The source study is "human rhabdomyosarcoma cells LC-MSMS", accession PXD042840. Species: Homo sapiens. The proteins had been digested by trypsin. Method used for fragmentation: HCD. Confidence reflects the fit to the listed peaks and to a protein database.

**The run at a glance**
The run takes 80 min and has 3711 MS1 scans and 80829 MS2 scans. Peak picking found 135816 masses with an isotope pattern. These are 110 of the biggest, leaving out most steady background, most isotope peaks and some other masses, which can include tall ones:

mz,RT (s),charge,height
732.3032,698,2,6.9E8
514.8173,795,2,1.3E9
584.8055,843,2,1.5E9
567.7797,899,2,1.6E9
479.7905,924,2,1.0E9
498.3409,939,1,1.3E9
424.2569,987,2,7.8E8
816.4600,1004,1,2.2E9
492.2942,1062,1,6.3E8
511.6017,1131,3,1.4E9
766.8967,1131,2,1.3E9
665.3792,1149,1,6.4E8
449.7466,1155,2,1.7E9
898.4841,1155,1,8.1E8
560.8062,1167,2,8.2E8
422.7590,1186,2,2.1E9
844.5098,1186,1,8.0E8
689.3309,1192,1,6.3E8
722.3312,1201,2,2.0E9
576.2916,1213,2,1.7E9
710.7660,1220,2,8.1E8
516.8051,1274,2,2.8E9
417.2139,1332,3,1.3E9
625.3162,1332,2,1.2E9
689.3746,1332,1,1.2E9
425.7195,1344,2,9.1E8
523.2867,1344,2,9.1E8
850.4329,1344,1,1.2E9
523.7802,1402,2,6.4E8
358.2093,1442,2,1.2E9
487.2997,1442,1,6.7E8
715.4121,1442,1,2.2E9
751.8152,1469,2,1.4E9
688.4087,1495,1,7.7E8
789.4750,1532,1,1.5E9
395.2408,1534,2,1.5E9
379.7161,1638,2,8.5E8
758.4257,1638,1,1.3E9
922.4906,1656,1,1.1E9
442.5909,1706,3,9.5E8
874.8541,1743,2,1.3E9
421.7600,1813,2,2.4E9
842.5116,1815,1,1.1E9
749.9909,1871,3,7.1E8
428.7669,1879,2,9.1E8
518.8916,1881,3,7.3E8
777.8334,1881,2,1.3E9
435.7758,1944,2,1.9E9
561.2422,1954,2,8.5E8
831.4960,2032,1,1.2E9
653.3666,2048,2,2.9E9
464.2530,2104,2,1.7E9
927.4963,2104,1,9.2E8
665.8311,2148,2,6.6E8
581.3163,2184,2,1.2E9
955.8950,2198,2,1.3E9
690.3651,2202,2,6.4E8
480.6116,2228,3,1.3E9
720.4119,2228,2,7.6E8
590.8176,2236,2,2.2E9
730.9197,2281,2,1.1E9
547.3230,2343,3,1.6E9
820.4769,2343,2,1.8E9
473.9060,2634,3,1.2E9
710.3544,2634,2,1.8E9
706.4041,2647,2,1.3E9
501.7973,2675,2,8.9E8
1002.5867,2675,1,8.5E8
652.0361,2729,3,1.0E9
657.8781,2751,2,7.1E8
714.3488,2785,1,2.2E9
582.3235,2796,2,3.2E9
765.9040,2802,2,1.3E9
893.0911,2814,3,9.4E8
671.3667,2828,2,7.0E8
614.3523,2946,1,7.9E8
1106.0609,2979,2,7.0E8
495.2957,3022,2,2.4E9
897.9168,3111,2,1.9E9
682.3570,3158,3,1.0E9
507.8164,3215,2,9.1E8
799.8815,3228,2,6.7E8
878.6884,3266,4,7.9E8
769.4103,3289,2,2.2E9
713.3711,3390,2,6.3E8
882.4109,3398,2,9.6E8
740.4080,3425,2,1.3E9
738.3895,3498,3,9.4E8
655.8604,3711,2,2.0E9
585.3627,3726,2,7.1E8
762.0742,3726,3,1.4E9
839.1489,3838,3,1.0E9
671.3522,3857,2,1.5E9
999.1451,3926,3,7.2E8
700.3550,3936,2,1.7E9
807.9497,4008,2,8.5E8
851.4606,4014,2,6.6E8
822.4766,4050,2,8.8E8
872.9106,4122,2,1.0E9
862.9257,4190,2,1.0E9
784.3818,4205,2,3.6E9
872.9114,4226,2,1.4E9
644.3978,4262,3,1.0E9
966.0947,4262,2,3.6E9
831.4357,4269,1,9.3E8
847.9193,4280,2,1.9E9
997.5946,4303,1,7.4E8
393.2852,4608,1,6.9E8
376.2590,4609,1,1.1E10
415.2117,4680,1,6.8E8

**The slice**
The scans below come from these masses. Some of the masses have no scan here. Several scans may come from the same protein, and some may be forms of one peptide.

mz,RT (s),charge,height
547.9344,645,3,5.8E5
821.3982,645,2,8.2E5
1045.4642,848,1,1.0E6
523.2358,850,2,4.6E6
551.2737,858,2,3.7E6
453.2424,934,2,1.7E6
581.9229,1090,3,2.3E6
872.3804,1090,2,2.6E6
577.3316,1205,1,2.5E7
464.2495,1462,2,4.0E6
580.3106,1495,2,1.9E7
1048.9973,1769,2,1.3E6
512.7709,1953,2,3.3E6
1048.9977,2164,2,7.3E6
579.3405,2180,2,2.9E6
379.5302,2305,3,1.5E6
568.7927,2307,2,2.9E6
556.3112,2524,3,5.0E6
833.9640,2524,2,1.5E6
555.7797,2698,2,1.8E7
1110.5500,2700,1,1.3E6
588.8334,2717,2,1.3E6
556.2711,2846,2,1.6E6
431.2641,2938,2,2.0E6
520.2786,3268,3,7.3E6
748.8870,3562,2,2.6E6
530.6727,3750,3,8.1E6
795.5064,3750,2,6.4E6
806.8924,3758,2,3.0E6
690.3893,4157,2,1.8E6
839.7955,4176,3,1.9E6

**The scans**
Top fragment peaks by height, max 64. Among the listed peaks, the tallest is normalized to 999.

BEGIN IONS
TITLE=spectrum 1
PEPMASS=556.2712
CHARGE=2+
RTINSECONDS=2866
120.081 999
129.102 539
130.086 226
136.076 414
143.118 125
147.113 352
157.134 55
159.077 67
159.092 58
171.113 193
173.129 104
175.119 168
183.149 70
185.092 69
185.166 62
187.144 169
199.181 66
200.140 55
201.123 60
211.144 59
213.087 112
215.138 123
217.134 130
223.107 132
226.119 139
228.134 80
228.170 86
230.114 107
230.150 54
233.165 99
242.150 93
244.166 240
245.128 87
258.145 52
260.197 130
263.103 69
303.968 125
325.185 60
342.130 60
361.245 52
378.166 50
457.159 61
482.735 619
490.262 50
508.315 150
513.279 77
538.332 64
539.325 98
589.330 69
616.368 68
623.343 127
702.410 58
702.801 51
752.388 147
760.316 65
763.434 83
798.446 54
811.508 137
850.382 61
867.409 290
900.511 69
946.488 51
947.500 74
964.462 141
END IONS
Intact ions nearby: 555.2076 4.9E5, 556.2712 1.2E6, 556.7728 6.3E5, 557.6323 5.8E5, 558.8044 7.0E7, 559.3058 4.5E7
Call: FPDEN(deam)FTLK (0.99)
Protein: Peptidyl-prolyl cis-trans isomerase F, mitochondrial (PPIF, P30405)
Annotation: [(147.113, "y1"), (260.197, "y2"), (361.245, "y3"), (508.315, "y4"), (623.343, "y5"), (752.388, "y6"), (867.409, "y7"), (964.462, "y8"), (482.735, "y8 2+"), (245.128, "b2"), (129.102, "y1-H2O"), (130.086, "y1-NH3"), (850.382, "y7-NH3"), (217.134, "a2"), (185.092, "internal-PD-CO"), (187.144, "internal-TL-CO"), (213.087, "internal-PD"), (215.138, "internal-TL"), (263.103, "internal-N(deam)F"), (342.130, "internal-PDE"), (457.159, "internal-PDEN(deam)"), (120.081, "imm. F")]

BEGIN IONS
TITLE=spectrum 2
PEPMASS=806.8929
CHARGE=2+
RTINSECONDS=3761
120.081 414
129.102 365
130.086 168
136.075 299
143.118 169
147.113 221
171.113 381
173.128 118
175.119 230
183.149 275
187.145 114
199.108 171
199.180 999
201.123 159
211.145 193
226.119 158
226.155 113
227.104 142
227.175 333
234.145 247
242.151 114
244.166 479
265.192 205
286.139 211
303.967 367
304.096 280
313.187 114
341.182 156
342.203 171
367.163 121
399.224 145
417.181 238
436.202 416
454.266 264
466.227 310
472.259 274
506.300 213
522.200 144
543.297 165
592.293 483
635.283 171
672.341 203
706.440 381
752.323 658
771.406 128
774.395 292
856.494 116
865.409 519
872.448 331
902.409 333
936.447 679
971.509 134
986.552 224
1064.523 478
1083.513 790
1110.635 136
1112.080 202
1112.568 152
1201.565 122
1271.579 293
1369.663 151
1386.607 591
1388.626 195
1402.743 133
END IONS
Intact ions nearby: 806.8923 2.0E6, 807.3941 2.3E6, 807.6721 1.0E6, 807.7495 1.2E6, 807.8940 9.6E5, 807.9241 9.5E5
Call: ILDGMFAIC(cam)GVSDSK (0.99)
Protein: Histidine--tRNA ligase, cytoplasmic (HARS1, P12081)
Annotation: [(147.113, "y1"), (234.145, "y2"), (436.202, "y4"), (592.293, "y6"), (752.323, "y7"), (865.409, "y8"), (936.447, "y9"), (1083.513, "y10"), (1271.579, "y12"), (1386.607, "y13"), (227.175, "b2"), (342.203, "b3"), (399.224, "b4"), (129.102, "y1-H2O"), (130.086, "y1-NH3"), (199.180, "a2"), (286.139, "internal-LDG"), (304.096, "internal-DGM"), (417.181, "internal-LDGM"), (120.081, "imm. F")]

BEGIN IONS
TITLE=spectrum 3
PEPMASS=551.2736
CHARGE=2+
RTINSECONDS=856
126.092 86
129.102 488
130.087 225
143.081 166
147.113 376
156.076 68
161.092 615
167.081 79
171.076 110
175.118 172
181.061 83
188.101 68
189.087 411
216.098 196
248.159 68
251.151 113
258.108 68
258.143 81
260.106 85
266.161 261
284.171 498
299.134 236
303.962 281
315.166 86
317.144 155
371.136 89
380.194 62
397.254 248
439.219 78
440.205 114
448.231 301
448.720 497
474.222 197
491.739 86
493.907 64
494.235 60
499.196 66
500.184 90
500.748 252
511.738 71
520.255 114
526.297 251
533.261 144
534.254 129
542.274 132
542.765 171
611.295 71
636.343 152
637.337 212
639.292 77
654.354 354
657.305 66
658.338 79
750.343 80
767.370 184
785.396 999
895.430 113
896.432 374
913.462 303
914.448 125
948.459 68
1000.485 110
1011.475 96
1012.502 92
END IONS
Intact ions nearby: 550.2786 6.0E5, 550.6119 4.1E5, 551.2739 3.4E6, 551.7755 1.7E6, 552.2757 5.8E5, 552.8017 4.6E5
Call: TSQMQELHK (0.99)
Protein: U4/U6 small nuclear ribonucleoprotein Prp4 (PRPF4, O43172)
Annotation: [(147.113, "y1"), (284.171, "y2"), (397.254, "y3"), (526.297, "y4"), (654.354, "y5"), (785.396, "y6"), (913.462, "y7"), (1000.485, "y8"), (500.748, "y8 2+"), (189.087, "b2"), (317.144, "b3"), (129.102, "y1-H2O"), (130.087, "y1-NH3"), (266.161, "y2-H2O"), (636.343, "y5-H2O"), (896.432, "y7-NH3"), (448.720, "y7-NH3 2+"), (491.739, "y8-H2O 2+"), (171.076, "b2-H2O"), (299.134, "b3-H2O"), (161.092, "a2"), (188.101, "internal-SQ-CO"), (216.098, "internal-SQ"), (251.151, "internal-LH"), (258.108, "internal-QE"), (260.106, "internal-QM"), (380.194, "internal-ELH")]

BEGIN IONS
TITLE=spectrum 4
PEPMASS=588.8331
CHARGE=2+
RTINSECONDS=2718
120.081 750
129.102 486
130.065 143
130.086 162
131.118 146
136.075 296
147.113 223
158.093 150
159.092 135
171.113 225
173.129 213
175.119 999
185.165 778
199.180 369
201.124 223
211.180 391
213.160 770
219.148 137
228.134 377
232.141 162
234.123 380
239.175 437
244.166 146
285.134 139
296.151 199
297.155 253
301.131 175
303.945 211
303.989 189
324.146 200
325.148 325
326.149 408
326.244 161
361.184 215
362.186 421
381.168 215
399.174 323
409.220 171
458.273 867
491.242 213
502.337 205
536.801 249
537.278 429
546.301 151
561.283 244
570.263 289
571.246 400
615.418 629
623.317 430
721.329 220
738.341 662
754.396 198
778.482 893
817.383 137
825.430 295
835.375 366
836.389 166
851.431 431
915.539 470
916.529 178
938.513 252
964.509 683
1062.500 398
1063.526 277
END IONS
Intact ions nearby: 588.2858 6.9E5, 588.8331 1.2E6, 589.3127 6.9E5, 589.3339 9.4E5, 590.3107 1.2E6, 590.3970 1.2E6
Call: NFHYITILR (0.99)
Protein: Heparan-sulfate 6-O-sulfotransferase 2 (HS6ST2, Q96MM7)
Annotation: [(175.119, "y1"), (502.337, "y4"), (615.418, "y5"), (778.482, "y6"), (915.539, "y7"), (458.273, "y7 2+"), (399.174, "b3"), (158.093, "y1-NH3"), (381.168, "b3-H2O"), (234.123, "a2"), (561.283, "internal-FHYI"), (120.081, "imm. F"), (136.075, "imm. Y")]

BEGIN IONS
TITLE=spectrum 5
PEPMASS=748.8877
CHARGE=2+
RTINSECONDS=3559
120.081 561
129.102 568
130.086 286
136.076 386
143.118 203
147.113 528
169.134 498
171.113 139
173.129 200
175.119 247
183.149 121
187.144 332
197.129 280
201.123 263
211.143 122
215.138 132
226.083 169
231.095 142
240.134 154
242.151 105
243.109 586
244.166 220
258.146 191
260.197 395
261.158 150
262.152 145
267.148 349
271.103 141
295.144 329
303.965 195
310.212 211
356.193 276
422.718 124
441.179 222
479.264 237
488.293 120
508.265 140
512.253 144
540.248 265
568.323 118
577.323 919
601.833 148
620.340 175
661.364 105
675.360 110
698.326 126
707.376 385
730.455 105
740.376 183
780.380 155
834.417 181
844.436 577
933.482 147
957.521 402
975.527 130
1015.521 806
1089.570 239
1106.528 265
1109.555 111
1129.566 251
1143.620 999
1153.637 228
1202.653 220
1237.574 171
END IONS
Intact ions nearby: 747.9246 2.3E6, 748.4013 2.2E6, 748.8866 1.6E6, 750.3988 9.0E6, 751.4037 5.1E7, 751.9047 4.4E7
Call: C(pyrocam)SIPVLHSSAAMLK (0.70)
Protein: Bystin (BYSL, Q13895), if the peptide is right
Annotation: [(147.113, "y1"), (260.197, "y2"), (620.340, "y6"), (707.376, "y7"), (844.436, "y8"), (422.718, "y8 2+"), (957.521, "y9"), (479.264, "y9 2+"), (1153.637, "y11"), (577.323, "y11 2+"), (441.179, "b4"), (540.248, "b5"), (1106.528, "b11"), (1237.574, "b12"), (129.102, "y1-H2O"), (130.086, "y1-NH3"), (568.323, "y11-H2O 2+"), (512.253, "a5"), (740.376, "p-NH3 2+"), (310.212, "internal-IPV")]

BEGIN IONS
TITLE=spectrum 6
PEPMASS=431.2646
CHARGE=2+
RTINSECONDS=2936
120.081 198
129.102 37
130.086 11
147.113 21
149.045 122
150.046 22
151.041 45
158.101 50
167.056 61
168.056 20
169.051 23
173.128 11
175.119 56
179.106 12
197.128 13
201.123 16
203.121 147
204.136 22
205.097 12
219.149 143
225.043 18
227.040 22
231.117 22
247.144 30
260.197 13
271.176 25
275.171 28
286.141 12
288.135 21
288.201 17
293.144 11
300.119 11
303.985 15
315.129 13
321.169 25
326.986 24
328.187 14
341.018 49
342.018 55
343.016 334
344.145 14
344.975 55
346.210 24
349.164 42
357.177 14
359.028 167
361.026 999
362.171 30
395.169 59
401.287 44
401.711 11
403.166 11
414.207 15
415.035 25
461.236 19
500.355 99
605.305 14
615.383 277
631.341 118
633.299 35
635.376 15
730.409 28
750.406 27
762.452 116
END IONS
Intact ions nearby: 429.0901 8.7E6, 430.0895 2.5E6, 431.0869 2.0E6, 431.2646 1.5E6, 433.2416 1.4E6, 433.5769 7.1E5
Call: VFDVIIR (0.99)
Protein: Histidine--tRNA ligase, cytoplasmic (HARS1, P12081)
Annotation: [(175.119, "y1"), (288.201, "y2"), (401.287, "y3"), (500.355, "y4"), (615.383, "y5"), (762.452, "y6"), (247.144, "b2"), (362.171, "b3"), (461.236, "b4"), (271.176, "y2-NH3"), (219.149, "a2"), (328.187, "internal-DVI"), (120.081, "imm. F")]

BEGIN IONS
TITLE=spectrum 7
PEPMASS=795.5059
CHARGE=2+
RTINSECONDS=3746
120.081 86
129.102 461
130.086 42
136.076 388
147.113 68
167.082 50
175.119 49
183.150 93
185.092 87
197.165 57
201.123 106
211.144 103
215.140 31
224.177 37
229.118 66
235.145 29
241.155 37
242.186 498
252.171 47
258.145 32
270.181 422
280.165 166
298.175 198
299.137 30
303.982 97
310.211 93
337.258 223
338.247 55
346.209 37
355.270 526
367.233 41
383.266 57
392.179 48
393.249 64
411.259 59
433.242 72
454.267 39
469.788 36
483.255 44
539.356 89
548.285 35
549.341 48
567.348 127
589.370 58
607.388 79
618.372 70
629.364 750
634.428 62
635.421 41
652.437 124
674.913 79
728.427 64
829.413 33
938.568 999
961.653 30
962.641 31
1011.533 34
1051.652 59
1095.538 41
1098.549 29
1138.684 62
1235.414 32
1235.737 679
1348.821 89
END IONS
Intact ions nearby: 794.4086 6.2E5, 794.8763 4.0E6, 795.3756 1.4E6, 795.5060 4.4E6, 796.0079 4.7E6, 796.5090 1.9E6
Call: LKLPSIPLVPVSAQK (0.99)
Protein: Mitochondrial import receptor subunit TOM34 (TOMM34, Q15785)
Annotation: [(147.113, "y1"), (346.209, "y3"), (433.242, "y4"), (629.364, "y6"), (728.427, "y7"), (938.568, "y9"), (469.788, "y9 2+"), (1051.652, "y10"), (1138.684, "y11"), (1235.737, "y12"), (618.372, "y12 2+"), (1348.821, "y13"), (674.913, "y13 2+"), (242.186, "b2"), (355.270, "b3"), (539.356, "b5"), (652.437, "b6"), (961.653, "b9"), (129.102, "y1-H2O"), (130.086, "y1-NH3"), (258.145, "y2-NH3"), (224.177, "b2-H2O"), (337.258, "b3-H2O"), (338.247, "b3-NH3"), (634.428, "b6-H2O"), (167.082, "internal-PS-H2O"), (183.150, "internal-LP-CO"), (185.092, "internal-PS"), (201.123, "internal-SI"), (211.144, "internal-LP"), (280.165, "internal-LPS-H2O"), (298.175, "internal-LPS"), (310.211, "internal-PLV"), (411.259, "internal-LPSI"), (483.255, "internal-PVSAQ")]

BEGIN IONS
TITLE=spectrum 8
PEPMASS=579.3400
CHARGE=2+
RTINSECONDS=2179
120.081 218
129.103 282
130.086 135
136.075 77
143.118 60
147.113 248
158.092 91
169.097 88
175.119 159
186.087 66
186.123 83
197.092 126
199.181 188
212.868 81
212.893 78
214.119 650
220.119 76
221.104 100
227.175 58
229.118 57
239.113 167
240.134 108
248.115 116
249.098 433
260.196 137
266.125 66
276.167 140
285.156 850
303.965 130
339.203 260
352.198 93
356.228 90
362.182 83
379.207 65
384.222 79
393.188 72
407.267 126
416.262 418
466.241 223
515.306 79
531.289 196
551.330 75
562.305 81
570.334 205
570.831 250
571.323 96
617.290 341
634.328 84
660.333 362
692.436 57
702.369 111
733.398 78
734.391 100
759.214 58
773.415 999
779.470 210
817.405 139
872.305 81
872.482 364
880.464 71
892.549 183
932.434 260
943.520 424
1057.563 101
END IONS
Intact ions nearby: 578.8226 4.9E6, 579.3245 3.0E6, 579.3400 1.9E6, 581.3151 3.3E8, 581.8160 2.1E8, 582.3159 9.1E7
Call: QHLSSVVFIK (0.99)
Protein: Eukaryotic translation elongation factor 1 epsilon-1 (EEF1E1, O43324)
Annotation: [(147.113, "y1"), (260.196, "y2"), (407.267, "y3"), (692.436, "y6"), (779.470, "y7"), (892.549, "y8"), (515.306, "y9 2+"), (266.125, "b2"), (379.207, "b3"), (466.241, "b4"), (129.103, "y1-H2O"), (130.086, "y1-NH3"), (248.115, "b2-H2O"), (249.098, "b2-NH3"), (362.182, "b3-NH3"), (634.328, "b6-H2O"), (733.398, "b7-H2O"), (734.391, "b7-NH3"), (880.464, "b8-H2O"), (570.334, "p-H2O 2+"), (570.831, "p-NH3 2+"), (120.081, "imm. F")]

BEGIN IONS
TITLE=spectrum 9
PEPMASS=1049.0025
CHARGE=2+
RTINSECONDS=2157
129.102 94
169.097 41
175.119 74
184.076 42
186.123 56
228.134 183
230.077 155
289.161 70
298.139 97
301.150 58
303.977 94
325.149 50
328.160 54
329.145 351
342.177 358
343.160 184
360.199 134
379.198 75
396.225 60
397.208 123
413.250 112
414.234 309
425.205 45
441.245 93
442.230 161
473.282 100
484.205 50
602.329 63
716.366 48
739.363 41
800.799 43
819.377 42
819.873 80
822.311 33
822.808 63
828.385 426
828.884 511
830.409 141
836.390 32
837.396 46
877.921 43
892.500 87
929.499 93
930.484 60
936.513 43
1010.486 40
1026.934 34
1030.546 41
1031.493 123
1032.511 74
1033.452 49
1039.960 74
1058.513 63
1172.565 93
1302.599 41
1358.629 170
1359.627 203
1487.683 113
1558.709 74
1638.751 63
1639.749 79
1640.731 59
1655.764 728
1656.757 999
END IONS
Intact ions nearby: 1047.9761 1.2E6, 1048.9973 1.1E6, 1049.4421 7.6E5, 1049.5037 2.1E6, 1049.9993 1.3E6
Call: INN(deam)VPAEGENEVNNELANR (0.70); or IN(deam)NVPAEGENEVNNELANR (0.15); or INNVPAEGENEVNNELANR picked at isotope +1 (0.05)
Protein: CYFIP-related Rac1 interactor B (CYRIB, Q9NUQ9)
Annotation, assuming the first: [(175.119, "y1"), (289.161, "y2"), (360.199, "y3"), (473.282, "y4"), (602.329, "y5"), (716.366, "y6"), (830.409, "y7"), (1058.513, "y9"), (1172.565, "y10"), (1358.629, "y12"), (1487.683, "y13"), (1558.709, "y14"), (1655.764, "y15"), (828.385, "y15 2+"), (877.921, "y16 2+"), (228.134, "b2"), (343.160, "b3"), (442.230, "b4"), (739.363, "b7"), (819.377, "y15-H2O 2+"), (819.873, "y15-NH3 2+"), (325.149, "b3-H2O"), (425.205, "b4-NH3"), (414.234, "a4"), (298.139, "internal-PAE"), (328.160, "internal-VNN"), (329.145, "internal-NN(deam)V"), (397.208, "internal-VPAE"), (484.205, "internal-PAEGE"), (828.884, "y15 2+ M+1"), (1359.627, "y12 M+1"), (1656.757, "y15 M+1")]

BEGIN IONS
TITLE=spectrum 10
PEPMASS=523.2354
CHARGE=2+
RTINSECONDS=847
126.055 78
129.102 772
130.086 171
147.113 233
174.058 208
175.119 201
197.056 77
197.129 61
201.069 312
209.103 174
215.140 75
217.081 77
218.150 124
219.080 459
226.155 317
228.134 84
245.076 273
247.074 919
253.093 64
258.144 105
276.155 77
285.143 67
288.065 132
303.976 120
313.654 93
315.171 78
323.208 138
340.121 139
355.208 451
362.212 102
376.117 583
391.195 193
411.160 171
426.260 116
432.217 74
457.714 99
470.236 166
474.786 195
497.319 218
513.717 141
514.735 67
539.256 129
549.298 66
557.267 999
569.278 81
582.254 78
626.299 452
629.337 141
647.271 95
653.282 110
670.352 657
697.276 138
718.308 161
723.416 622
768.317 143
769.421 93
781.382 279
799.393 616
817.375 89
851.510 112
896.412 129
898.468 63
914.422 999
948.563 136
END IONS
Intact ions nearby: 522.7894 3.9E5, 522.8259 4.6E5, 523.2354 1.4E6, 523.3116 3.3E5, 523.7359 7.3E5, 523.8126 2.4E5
Call: MDEISDHAK (0.99)
Protein: Eukaryotic translation initiation factor 5 (EIF5, P55010)
Annotation: [(147.113, "y1"), (218.150, "y2"), (355.208, "y3"), (470.236, "y4"), (557.267, "y5"), (670.352, "y6"), (799.393, "y7"), (914.422, "y8"), (457.714, "y8 2+"), (247.074, "b2"), (376.117, "b3"), (129.102, "y1-H2O"), (130.086, "y1-NH3"), (539.256, "y5-H2O"), (781.382, "y7-H2O"), (391.195, "y7-H2O 2+"), (896.412, "y8-H2O"), (219.080, "a2"), (209.103, "internal-HA"), (217.081, "internal-DE-CO"), (245.076, "internal-DE"), (253.093, "internal-DH"), (411.160, "internal-SDHA")]

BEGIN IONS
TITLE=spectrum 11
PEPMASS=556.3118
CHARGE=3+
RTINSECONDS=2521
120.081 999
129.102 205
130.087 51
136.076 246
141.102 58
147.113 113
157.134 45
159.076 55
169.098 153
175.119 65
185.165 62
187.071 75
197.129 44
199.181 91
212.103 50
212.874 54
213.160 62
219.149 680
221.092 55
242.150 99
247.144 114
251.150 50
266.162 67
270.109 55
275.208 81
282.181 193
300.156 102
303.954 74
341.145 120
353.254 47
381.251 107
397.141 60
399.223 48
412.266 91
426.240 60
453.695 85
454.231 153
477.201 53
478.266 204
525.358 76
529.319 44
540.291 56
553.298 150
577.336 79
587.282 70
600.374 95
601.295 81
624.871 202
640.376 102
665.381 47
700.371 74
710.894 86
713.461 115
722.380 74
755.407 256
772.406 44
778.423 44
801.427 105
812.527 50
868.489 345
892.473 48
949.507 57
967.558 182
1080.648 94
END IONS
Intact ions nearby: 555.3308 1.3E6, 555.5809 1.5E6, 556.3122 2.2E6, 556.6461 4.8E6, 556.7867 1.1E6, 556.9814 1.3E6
Call: FVGDPALVLN(deam)DIHKK (0.99)
Protein: Dystroglycan 1 (DAG1, Q14118)
Annotation: [(147.113, "y1"), (275.208, "y2"), (412.266, "y3"), (640.376, "y5"), (755.407, "y6"), (868.489, "y7"), (967.558, "y8"), (1080.648, "y9"), (624.871, "y11 2+"), (710.894, "y13 2+"), (247.144, "b2"), (587.282, "b6"), (700.371, "b7"), (129.102, "y1-H2O"), (130.087, "y1-NH3"), (426.240, "y7-NH3 2+"), (219.149, "a2"), (141.102, "internal-PA-CO"), (169.098, "internal-PA"), (185.165, "internal-LV-CO"), (213.160, "internal-LV"), (251.150, "internal-IH"), (266.162, "internal-HK"), (270.109, "internal-GDP"), (282.181, "internal-PAL"), (341.145, "internal-GDPA"), (381.251, "internal-PALV"), (120.081, "imm. F")]

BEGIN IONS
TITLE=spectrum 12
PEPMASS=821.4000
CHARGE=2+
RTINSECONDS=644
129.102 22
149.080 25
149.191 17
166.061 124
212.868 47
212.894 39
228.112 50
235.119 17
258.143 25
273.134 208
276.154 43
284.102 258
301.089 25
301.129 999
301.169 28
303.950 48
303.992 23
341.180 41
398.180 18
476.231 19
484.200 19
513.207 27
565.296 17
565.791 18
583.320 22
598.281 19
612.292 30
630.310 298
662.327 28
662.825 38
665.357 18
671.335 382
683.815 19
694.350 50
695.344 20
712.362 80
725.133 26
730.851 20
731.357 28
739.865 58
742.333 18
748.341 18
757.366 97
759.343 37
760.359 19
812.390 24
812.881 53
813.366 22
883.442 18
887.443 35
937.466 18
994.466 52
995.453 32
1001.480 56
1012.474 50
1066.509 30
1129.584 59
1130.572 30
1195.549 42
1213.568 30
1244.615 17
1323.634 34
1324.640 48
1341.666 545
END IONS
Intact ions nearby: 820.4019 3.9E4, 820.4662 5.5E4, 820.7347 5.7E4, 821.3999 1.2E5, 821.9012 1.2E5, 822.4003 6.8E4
Call: YHPDKNKEPGAEEK (0.99)
Protein: DnaJ homolog subfamily B member 1 (DNAJB1, P25685)
Annotation: [(276.154, "y2"), (476.231, "y4"), (630.310, "y6"), (759.343, "y7"), (887.443, "y8"), (1001.480, "y9"), (1129.584, "y10"), (565.296, "y10 2+"), (1244.615, "y11"), (1341.666, "y12"), (671.335, "y12 2+"), (739.865, "y13 2+"), (301.129, "b2"), (398.180, "b3"), (513.207, "b4"), (883.442, "b7"), (1012.474, "b8"), (683.815, "b12 2+"), (748.341, "b13 2+"), (129.102, "y1-H2O"), (258.143, "y2-H2O"), (612.292, "y6-H2O"), (742.333, "y7-NH3"), (1323.634, "y12-H2O"), (1324.640, "y12-NH3"), (662.327, "y12-H2O 2+"), (662.825, "y12-NH3 2+"), (730.851, "y13-H2O 2+"), (731.357, "y13-NH3 2+"), (994.466, "b8-H2O"), (995.453, "b8-NH3"), (273.134, "a2"), (812.390, "p-H2O 2+"), (812.881, "p-NH3 2+"), (235.119, "internal-HP"), (341.180, "internal-PDK"), (484.200, "internal-PGAEE"), (583.320, "internal-PDKNK"), (712.362, "internal-PDKNKE")]

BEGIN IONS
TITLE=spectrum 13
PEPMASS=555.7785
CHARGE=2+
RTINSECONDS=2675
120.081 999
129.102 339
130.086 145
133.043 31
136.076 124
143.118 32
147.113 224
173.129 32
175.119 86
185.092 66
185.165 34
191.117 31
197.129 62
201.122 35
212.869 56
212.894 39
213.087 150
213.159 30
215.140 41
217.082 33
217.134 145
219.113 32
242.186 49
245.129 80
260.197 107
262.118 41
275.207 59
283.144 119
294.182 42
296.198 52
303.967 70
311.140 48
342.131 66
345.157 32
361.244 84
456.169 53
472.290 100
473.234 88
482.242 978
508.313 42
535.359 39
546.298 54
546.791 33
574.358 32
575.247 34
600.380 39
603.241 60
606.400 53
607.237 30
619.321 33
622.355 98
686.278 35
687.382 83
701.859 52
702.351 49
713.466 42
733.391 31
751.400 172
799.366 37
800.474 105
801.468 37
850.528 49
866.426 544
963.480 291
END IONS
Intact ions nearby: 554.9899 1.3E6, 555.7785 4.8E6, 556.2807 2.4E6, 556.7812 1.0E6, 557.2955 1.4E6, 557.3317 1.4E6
Relative to scan 1, the neutral mass is about 0.99 Da lighter. Shared peaks include that scan's b2, y1, y2, y3 and y4. Moved by the same mass, divided by the ion's charge: that scan's y5 to 622.355, y6 to 751.400, y7 to 866.426, y8 to 963.480, y8 2+ to 482.242.
Call: FPDENFTLK (0.99)
Protein: Peptidyl-prolyl cis-trans isomerase F, mitochondrial (PPIF, P30405)
Annotation: [(147.113, "y1"), (260.197, "y2"), (361.244, "y3"), (508.313, "y4"), (622.355, "y5"), (751.400, "y6"), (866.426, "y7"), (963.480, "y8"), (482.242, "y8 2+"), (245.129, "b2"), (603.241, "b5"), (129.102, "y1-H2O"), (130.086, "y1-NH3"), (242.186, "y2-H2O"), (733.391, "y6-H2O"), (473.234, "y8-H2O 2+"), (217.134, "a2"), (575.247, "a5"), (185.092, "internal-PD-CO"), (197.129, "internal-TL-H2O"), (213.087, "internal-PD"), (215.140, "internal-TL"), (262.118, "internal-NF"), (342.131, "internal-PDE"), (120.081, "imm. F")]

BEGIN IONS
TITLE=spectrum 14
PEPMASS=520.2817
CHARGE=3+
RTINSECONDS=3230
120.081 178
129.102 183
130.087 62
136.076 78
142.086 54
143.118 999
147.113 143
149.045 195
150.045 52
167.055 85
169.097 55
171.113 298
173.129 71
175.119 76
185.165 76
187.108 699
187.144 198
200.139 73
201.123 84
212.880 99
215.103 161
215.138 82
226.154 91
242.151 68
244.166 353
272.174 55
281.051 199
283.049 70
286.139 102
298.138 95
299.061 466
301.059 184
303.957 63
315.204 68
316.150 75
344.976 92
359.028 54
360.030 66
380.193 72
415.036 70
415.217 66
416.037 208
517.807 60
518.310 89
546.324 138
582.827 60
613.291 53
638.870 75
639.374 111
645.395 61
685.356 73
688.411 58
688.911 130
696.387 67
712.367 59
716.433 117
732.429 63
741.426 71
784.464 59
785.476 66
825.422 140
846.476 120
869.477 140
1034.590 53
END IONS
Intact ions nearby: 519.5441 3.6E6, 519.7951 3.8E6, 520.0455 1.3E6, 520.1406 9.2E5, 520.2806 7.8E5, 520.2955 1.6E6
Call: NLQEQVMAVTAQVK (0.90)
Protein: Neuroguidin (NGDN, Q8NEJ9)
Annotation: [(147.113, "y1"), (546.324, "y5"), (645.395, "y6"), (716.433, "y7"), (613.291, "b5"), (712.367, "b6"), (129.102, "y1-H2O"), (130.087, "y1-NH3"), (200.139, "a2")]

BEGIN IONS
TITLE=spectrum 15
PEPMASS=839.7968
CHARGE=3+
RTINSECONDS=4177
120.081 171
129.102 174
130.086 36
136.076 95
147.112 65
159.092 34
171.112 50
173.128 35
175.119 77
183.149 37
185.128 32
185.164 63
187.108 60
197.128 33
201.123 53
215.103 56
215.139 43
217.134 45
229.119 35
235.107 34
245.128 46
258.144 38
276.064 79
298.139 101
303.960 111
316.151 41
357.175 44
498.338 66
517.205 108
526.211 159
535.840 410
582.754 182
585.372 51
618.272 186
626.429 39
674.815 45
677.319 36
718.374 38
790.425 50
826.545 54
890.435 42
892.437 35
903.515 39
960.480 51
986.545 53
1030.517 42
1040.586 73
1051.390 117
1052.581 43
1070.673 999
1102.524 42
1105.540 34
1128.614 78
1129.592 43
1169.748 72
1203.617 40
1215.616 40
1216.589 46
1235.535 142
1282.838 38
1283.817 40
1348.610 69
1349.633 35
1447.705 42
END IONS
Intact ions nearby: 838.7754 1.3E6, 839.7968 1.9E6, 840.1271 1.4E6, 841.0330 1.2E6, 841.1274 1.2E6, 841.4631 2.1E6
Call: DC(cam)IKDC(cam)TSALALVPFSIKPLLR (0.90)
Protein: Mitochondrial import receptor subunit TOM34 (TOMM34, Q15785)
Annotation: [(175.119, "y1"), (498.338, "y4"), (626.429, "y5"), (826.545, "y7"), (1070.673, "y9"), (535.840, "y9 2+"), (1169.748, "y10"), (585.372, "y10 2+"), (1282.838, "y11"), (276.064, "b2"), (526.211, "b9 2+"), (582.754, "b10 2+"), (1235.535, "b11"), (618.272, "b11 2+"), (1348.610, "b12"), (674.815, "b12 2+"), (1447.705, "b13"), (517.205, "b9-H2O 2+"), (173.128, "internal-SI-CO"), (185.128, "internal-AL"), (197.128, "internal-VP"), (201.123, "internal-SI"), (217.134, "internal-PF-CO"), (235.107, "internal-FS"), (245.128, "internal-PF"), (120.081, "imm. F")]

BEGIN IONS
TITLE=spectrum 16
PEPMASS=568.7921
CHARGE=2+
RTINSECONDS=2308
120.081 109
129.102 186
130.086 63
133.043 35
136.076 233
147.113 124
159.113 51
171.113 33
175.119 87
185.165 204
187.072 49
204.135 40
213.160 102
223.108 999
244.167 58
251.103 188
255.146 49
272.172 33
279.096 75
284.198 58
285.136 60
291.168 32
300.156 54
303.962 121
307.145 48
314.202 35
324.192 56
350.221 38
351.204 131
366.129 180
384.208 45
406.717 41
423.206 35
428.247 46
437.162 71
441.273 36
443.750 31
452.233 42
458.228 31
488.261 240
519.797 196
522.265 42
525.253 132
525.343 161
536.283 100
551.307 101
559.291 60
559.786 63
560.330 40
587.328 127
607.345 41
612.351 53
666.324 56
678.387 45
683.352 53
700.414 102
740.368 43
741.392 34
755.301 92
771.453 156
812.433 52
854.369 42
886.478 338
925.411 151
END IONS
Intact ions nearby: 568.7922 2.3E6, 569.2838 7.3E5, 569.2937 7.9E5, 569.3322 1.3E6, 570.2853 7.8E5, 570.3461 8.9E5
Call: SYDALVHFGK (0.99)
Protein: Receptor expression-enhancing protein 1 (REEP1, Q9H902)
Annotation: [(147.113, "y1"), (204.135, "y2"), (351.204, "y3"), (488.261, "y4"), (587.328, "y5"), (700.414, "y6"), (771.453, "y7"), (886.478, "y8"), (251.103, "b2"), (366.129, "b3"), (437.162, "b4"), (129.102, "y1-H2O"), (130.086, "y1-NH3"), (223.108, "a2"), (559.786, "p-H2O 2+"), (185.165, "internal-LV-CO"), (187.072, "internal-DA"), (213.160, "internal-LV"), (279.096, "internal-YD"), (284.198, "internal-ALV"), (285.136, "internal-HF"), (300.156, "internal-DAL"), (350.221, "internal-LVH"), (120.081, "imm. F"), (136.076, "imm. Y")]

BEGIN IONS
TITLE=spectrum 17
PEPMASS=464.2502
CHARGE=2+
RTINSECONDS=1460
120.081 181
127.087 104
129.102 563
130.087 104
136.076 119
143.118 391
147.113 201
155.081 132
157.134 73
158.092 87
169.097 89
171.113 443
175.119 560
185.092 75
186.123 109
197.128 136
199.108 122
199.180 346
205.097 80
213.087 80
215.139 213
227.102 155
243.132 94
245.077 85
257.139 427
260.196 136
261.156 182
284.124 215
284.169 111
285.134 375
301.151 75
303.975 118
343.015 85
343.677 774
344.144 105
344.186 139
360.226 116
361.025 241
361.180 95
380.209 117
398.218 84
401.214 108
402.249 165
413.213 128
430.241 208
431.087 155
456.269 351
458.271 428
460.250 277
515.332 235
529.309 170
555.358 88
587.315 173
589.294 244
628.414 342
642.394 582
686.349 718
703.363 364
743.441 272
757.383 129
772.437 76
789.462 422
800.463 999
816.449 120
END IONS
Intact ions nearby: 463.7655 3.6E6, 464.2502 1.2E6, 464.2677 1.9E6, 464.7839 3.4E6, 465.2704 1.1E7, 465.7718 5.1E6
Call: GLAPEVADR (0.99)
Protein: Histidine--tRNA ligase, cytoplasmic (HARS1, P12081) (or a close relative)
Annotation: [(175.119, "y1"), (361.180, "y3"), (460.250, "y4"), (589.294, "y5"), (686.349, "y6"), (343.677, "y6 2+"), (757.383, "y7"), (171.113, "b2"), (158.092, "y1-NH3"), (143.118, "a2")]
Likely co-fragmented peptide: KGDLLLNR [z=2] - b2 186.123, b3 301.151, y4 515.332, y5 628.414, y6 743.441, y7 800.463

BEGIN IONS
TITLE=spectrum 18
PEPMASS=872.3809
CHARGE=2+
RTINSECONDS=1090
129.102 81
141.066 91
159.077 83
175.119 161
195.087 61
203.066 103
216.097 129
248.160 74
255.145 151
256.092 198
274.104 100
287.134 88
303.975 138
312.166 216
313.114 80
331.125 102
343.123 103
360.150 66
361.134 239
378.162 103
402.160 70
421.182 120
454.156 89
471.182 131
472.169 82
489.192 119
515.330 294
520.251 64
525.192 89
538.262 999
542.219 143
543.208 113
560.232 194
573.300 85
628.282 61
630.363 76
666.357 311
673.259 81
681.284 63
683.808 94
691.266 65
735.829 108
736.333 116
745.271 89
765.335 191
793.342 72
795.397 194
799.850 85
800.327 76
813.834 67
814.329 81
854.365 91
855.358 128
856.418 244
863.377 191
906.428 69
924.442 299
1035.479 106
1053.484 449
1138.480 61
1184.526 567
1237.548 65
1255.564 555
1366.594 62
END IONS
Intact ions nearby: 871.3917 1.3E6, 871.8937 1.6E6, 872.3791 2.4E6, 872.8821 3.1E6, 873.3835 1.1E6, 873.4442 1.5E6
Call: GTDSQAMEEEKPEGHV (0.99)
Protein: Peptidyl-prolyl cis-trans isomerase FKBP5 (FKBP5, Q13451)
Annotation: [(255.145, "y2"), (312.166, "y3"), (538.262, "y5"), (666.357, "y6"), (795.397, "y7"), (924.442, "y8"), (1053.484, "y9"), (1184.526, "y10"), (1255.564, "y11"), (628.282, "y11 2+"), (735.829, "y13 2+"), (793.342, "y14 2+"), (159.077, "b2"), (274.104, "b3"), (361.134, "b4"), (489.192, "b5"), (560.232, "b6"), (691.266, "b7"), (813.834, "b15 2+"), (520.251, "y5-H2O"), (906.428, "y8-H2O"), (1035.479, "y9-H2O"), (1237.548, "y11-H2O"), (1366.594, "y12-NH3"), (683.808, "y12-NH3 2+"), (141.066, "b2-H2O"), (256.092, "b3-H2O"), (343.123, "b4-H2O"), (471.182, "b5-H2O"), (472.169, "b5-NH3"), (542.219, "b6-H2O"), (543.208, "b6-NH3"), (673.259, "b7-H2O"), (863.377, "p-H2O 2+"), (195.087, "internal-GH"), (203.066, "internal-DS"), (216.097, "internal-SQ"), (287.134, "internal-SQA"), (313.114, "internal-DSQ-H2O"), (331.125, "internal-DSQ"), (402.160, "internal-DSQA"), (421.182, "internal-PEGH"), (736.333, "y13 2+ M+1"), (814.329, "b15 2+ M+1")]

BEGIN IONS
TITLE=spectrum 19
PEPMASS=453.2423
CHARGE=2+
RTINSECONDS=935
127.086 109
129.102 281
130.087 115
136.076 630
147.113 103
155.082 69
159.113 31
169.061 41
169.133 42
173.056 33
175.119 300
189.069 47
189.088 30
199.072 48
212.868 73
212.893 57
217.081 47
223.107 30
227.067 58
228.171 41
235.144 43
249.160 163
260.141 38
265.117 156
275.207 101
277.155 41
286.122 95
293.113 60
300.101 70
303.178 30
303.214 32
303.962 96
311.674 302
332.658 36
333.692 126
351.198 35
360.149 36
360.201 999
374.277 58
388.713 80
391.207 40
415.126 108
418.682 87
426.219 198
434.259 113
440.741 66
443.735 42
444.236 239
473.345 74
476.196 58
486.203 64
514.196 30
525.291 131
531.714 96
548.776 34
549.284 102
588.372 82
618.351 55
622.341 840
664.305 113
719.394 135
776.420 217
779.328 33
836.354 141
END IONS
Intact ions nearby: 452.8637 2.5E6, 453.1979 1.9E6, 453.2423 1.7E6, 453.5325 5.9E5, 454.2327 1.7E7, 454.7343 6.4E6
Call: EGMDVVKK (0.99)
Protein: Peptidyl-prolyl cis-trans isomerase F, mitochondrial (PPIF, P30405)
Annotation: [(147.113, "y1"), (275.207, "y2"), (374.277, "y3"), (473.345, "y4"), (588.372, "y5"), (129.102, "y1-H2O"), (130.087, "y1-NH3"), (351.198, "y6-H2O 2+"), (169.061, "b2-H2O"), (300.101, "b3-H2O"), (415.126, "b4-H2O"), (514.196, "b5-H2O"), (444.236, "p-H2O 2+")]
Likely co-fragmented peptide: MGPPVGGHR [z=2] - y1 175.119, b2 189.069, b3 286.122, y4 426.219, y5 525.291, y6 622.341, y7 719.394, y8 776.420

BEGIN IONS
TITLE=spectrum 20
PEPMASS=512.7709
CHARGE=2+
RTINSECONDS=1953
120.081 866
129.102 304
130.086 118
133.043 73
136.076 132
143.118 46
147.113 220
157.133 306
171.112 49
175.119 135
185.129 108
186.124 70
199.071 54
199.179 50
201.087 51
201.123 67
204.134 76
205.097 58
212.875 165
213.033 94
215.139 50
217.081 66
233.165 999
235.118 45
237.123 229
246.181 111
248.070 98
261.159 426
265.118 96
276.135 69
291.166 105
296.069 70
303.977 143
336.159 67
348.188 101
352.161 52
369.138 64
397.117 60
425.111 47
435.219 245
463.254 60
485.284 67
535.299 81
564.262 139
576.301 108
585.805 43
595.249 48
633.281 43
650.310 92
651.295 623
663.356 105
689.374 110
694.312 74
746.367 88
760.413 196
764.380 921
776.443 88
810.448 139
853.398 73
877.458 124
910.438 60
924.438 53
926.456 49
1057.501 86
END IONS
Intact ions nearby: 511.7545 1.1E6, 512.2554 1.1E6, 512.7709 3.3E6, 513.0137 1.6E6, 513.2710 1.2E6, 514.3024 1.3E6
Call: FLLSESGSGK (0.99)
Protein: Hexokinase-1 (HK1, P19367)
Annotation: [(147.113, "y1"), (204.134, "y2"), (291.166, "y3"), (348.188, "y4"), (435.219, "y5"), (564.262, "y6"), (651.295, "y7"), (764.380, "y8"), (877.458, "y9"), (261.159, "b2"), (129.102, "y1-H2O"), (130.086, "y1-NH3"), (186.124, "y2-H2O"), (633.281, "y7-H2O"), (746.367, "y8-H2O"), (233.165, "a2"), (199.071, "internal-SE-H2O"), (201.123, "internal-LS"), (217.081, "internal-SE"), (120.081, "imm. F")]

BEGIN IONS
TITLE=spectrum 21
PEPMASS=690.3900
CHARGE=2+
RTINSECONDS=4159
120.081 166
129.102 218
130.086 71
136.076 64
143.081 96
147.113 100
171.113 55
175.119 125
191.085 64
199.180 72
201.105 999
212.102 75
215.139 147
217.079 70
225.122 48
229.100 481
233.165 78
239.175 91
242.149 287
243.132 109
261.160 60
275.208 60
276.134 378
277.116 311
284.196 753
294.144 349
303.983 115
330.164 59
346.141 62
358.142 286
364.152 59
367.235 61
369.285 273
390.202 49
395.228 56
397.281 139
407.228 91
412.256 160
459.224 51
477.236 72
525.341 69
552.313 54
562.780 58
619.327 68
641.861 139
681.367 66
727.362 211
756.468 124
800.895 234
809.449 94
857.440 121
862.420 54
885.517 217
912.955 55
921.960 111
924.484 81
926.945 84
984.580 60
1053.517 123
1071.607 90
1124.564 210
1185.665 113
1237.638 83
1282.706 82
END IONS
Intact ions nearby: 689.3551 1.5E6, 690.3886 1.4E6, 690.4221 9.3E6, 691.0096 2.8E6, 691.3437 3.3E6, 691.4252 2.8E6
Call: PPNSVEGLLNALR (0.90)
Protein: CYFIP-related Rac1 interactor B (CYRIB, Q9NUQ9)
Annotation: [(175.119, "y1"), (756.468, "y7"), (885.517, "y8"), (984.580, "y9"), (1071.607, "y10"), (1185.665, "y11"), (1282.706, "y12"), (641.861, "y12 2+")]

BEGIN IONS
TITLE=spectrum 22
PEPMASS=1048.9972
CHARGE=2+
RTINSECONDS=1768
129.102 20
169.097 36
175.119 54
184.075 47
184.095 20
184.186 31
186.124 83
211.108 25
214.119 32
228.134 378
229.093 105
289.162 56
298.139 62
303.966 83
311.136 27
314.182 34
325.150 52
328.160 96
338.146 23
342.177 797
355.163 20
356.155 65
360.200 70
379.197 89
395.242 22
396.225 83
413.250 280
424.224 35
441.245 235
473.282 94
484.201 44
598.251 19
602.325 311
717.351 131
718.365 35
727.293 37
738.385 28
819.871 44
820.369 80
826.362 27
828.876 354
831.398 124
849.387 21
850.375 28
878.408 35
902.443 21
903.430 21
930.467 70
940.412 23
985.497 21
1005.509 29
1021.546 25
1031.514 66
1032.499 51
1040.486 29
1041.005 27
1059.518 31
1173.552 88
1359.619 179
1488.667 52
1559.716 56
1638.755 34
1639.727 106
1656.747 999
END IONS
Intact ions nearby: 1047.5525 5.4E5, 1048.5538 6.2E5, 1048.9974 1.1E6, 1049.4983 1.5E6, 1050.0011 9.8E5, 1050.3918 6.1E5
Call: INNVPAEGENEVNN(deam)ELANR (0.98)
Protein: CYFIP-related Rac1 interactor B (CYRIB, Q9NUQ9)
Annotation: [(175.119, "y1"), (289.162, "y2"), (360.200, "y3"), (473.282, "y4"), (602.325, "y5"), (717.351, "y6"), (831.398, "y7"), (930.467, "y8"), (1059.518, "y9"), (1173.552, "y10"), (1359.619, "y12"), (1488.667, "y13"), (1559.716, "y14"), (1656.747, "y15"), (828.876, "y15 2+"), (878.408, "y16 2+"), (228.134, "b2"), (342.177, "b3"), (441.245, "b4"), (738.385, "b7"), (1638.755, "y15-H2O"), (1639.727, "y15-NH3"), (819.871, "y15-H2O 2+"), (820.369, "y15-NH3 2+"), (211.108, "b2-NH3"), (325.150, "b3-NH3"), (424.224, "b4-NH3"), (314.182, "a3"), (413.250, "a4"), (1040.486, "p-NH3 2+"), (169.097, "internal-PA"), (186.124, "internal-NV-CO"), (214.119, "internal-NV"), (229.093, "internal-NN"), (298.139, "internal-PAE"), (328.160, "internal-NNV"), (355.163, "internal-PAEG"), (484.201, "internal-PAEGE"), (598.251, "internal-PAEGEN")]

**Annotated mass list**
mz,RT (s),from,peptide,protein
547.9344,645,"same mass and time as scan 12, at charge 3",YHPDKNKEPGAEEK,DNAJB1
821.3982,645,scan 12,YHPDKNKEPGAEEK,DNAJB1
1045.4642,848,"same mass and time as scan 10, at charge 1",MDEISDHAK,EIF5
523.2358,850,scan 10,MDEISDHAK,EIF5
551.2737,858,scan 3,TSQMQELHK,PRPF4
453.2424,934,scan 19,EGMDVVKK,PPIF
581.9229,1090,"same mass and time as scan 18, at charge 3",GTDSQAMEEEKPEGHV,FKBP5
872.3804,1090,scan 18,GTDSQAMEEEKPEGHV,FKBP5
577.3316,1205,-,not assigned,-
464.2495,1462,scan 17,GLAPEVADR,HARS1 (or a close relative)
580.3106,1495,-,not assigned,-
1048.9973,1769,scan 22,INNVPAEGENEVNN(deam)ELANR,CYRIB
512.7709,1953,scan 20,FLLSESGSGK,HK1
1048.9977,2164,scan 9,INN(deam)VPAEGENEVNNELANR (modification uncertain),CYRIB
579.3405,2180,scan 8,QHLSSVVFIK,EEF1E1
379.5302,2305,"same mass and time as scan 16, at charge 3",SYDALVHFGK,REEP1
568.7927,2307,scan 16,SYDALVHFGK,REEP1
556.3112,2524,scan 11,FVGDPALVLN(deam)DIHKK,DAG1
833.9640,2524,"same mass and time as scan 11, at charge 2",FVGDPALVLN(deam)DIHKK,DAG1
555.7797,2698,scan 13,FPDENFTLK,PPIF
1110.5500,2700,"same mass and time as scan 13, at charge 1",FPDENFTLK,PPIF
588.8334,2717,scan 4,NFHYITILR,HS6ST2
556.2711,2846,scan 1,FPDEN(deam)FTLK,PPIF
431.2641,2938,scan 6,VFDVIIR,HARS1
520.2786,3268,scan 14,NLQEQVMAVTAQVK,NGDN
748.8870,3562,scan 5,C(pyrocam)SIPVLHSSAAMLK (uncertain),"BYSL, if the peptide is right"
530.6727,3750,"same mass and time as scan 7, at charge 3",LKLPSIPLVPVSAQK,TOMM34
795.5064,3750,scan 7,LKLPSIPLVPVSAQK,TOMM34
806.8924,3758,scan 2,ILDGMFAIC(cam)GVSDSK,HARS1
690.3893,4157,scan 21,PPNSVEGLLNALR,CYRIB
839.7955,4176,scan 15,DC(cam)IKDC(cam)TSALALVPFSIKPLLR,TOMM34

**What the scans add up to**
- Scans 1, 13 and 19: 2 peptides of Peptidyl-prolyl cis-trans isomerase F, mitochondrial (PPIF, P30405). These scans cover residues 125-133 and 176-183 of its 207 residues.
- Scans 2, 6 and 17: 3 peptides of Histidine--tRNA ligase, cytoplasmic (HARS1, P12081). These scans cover residues 76-82, 216-230 and 258-266 of its 509 residues. 1 of the peptides could also come from a close relative.
- Scans 7 and 15: 2 peptides of Mitochondrial import receptor subunit TOM34 (TOMM34, Q15785). These scans cover residues 69-90 and 142-156 of its 309 residues.
- Scans 9, 21 and 22: 2 peptides of CYFIP-related Rac1 interactor B (CYRIB, Q9NUQ9). These scans cover residues 168-186 and 292-304 of its 324 residues.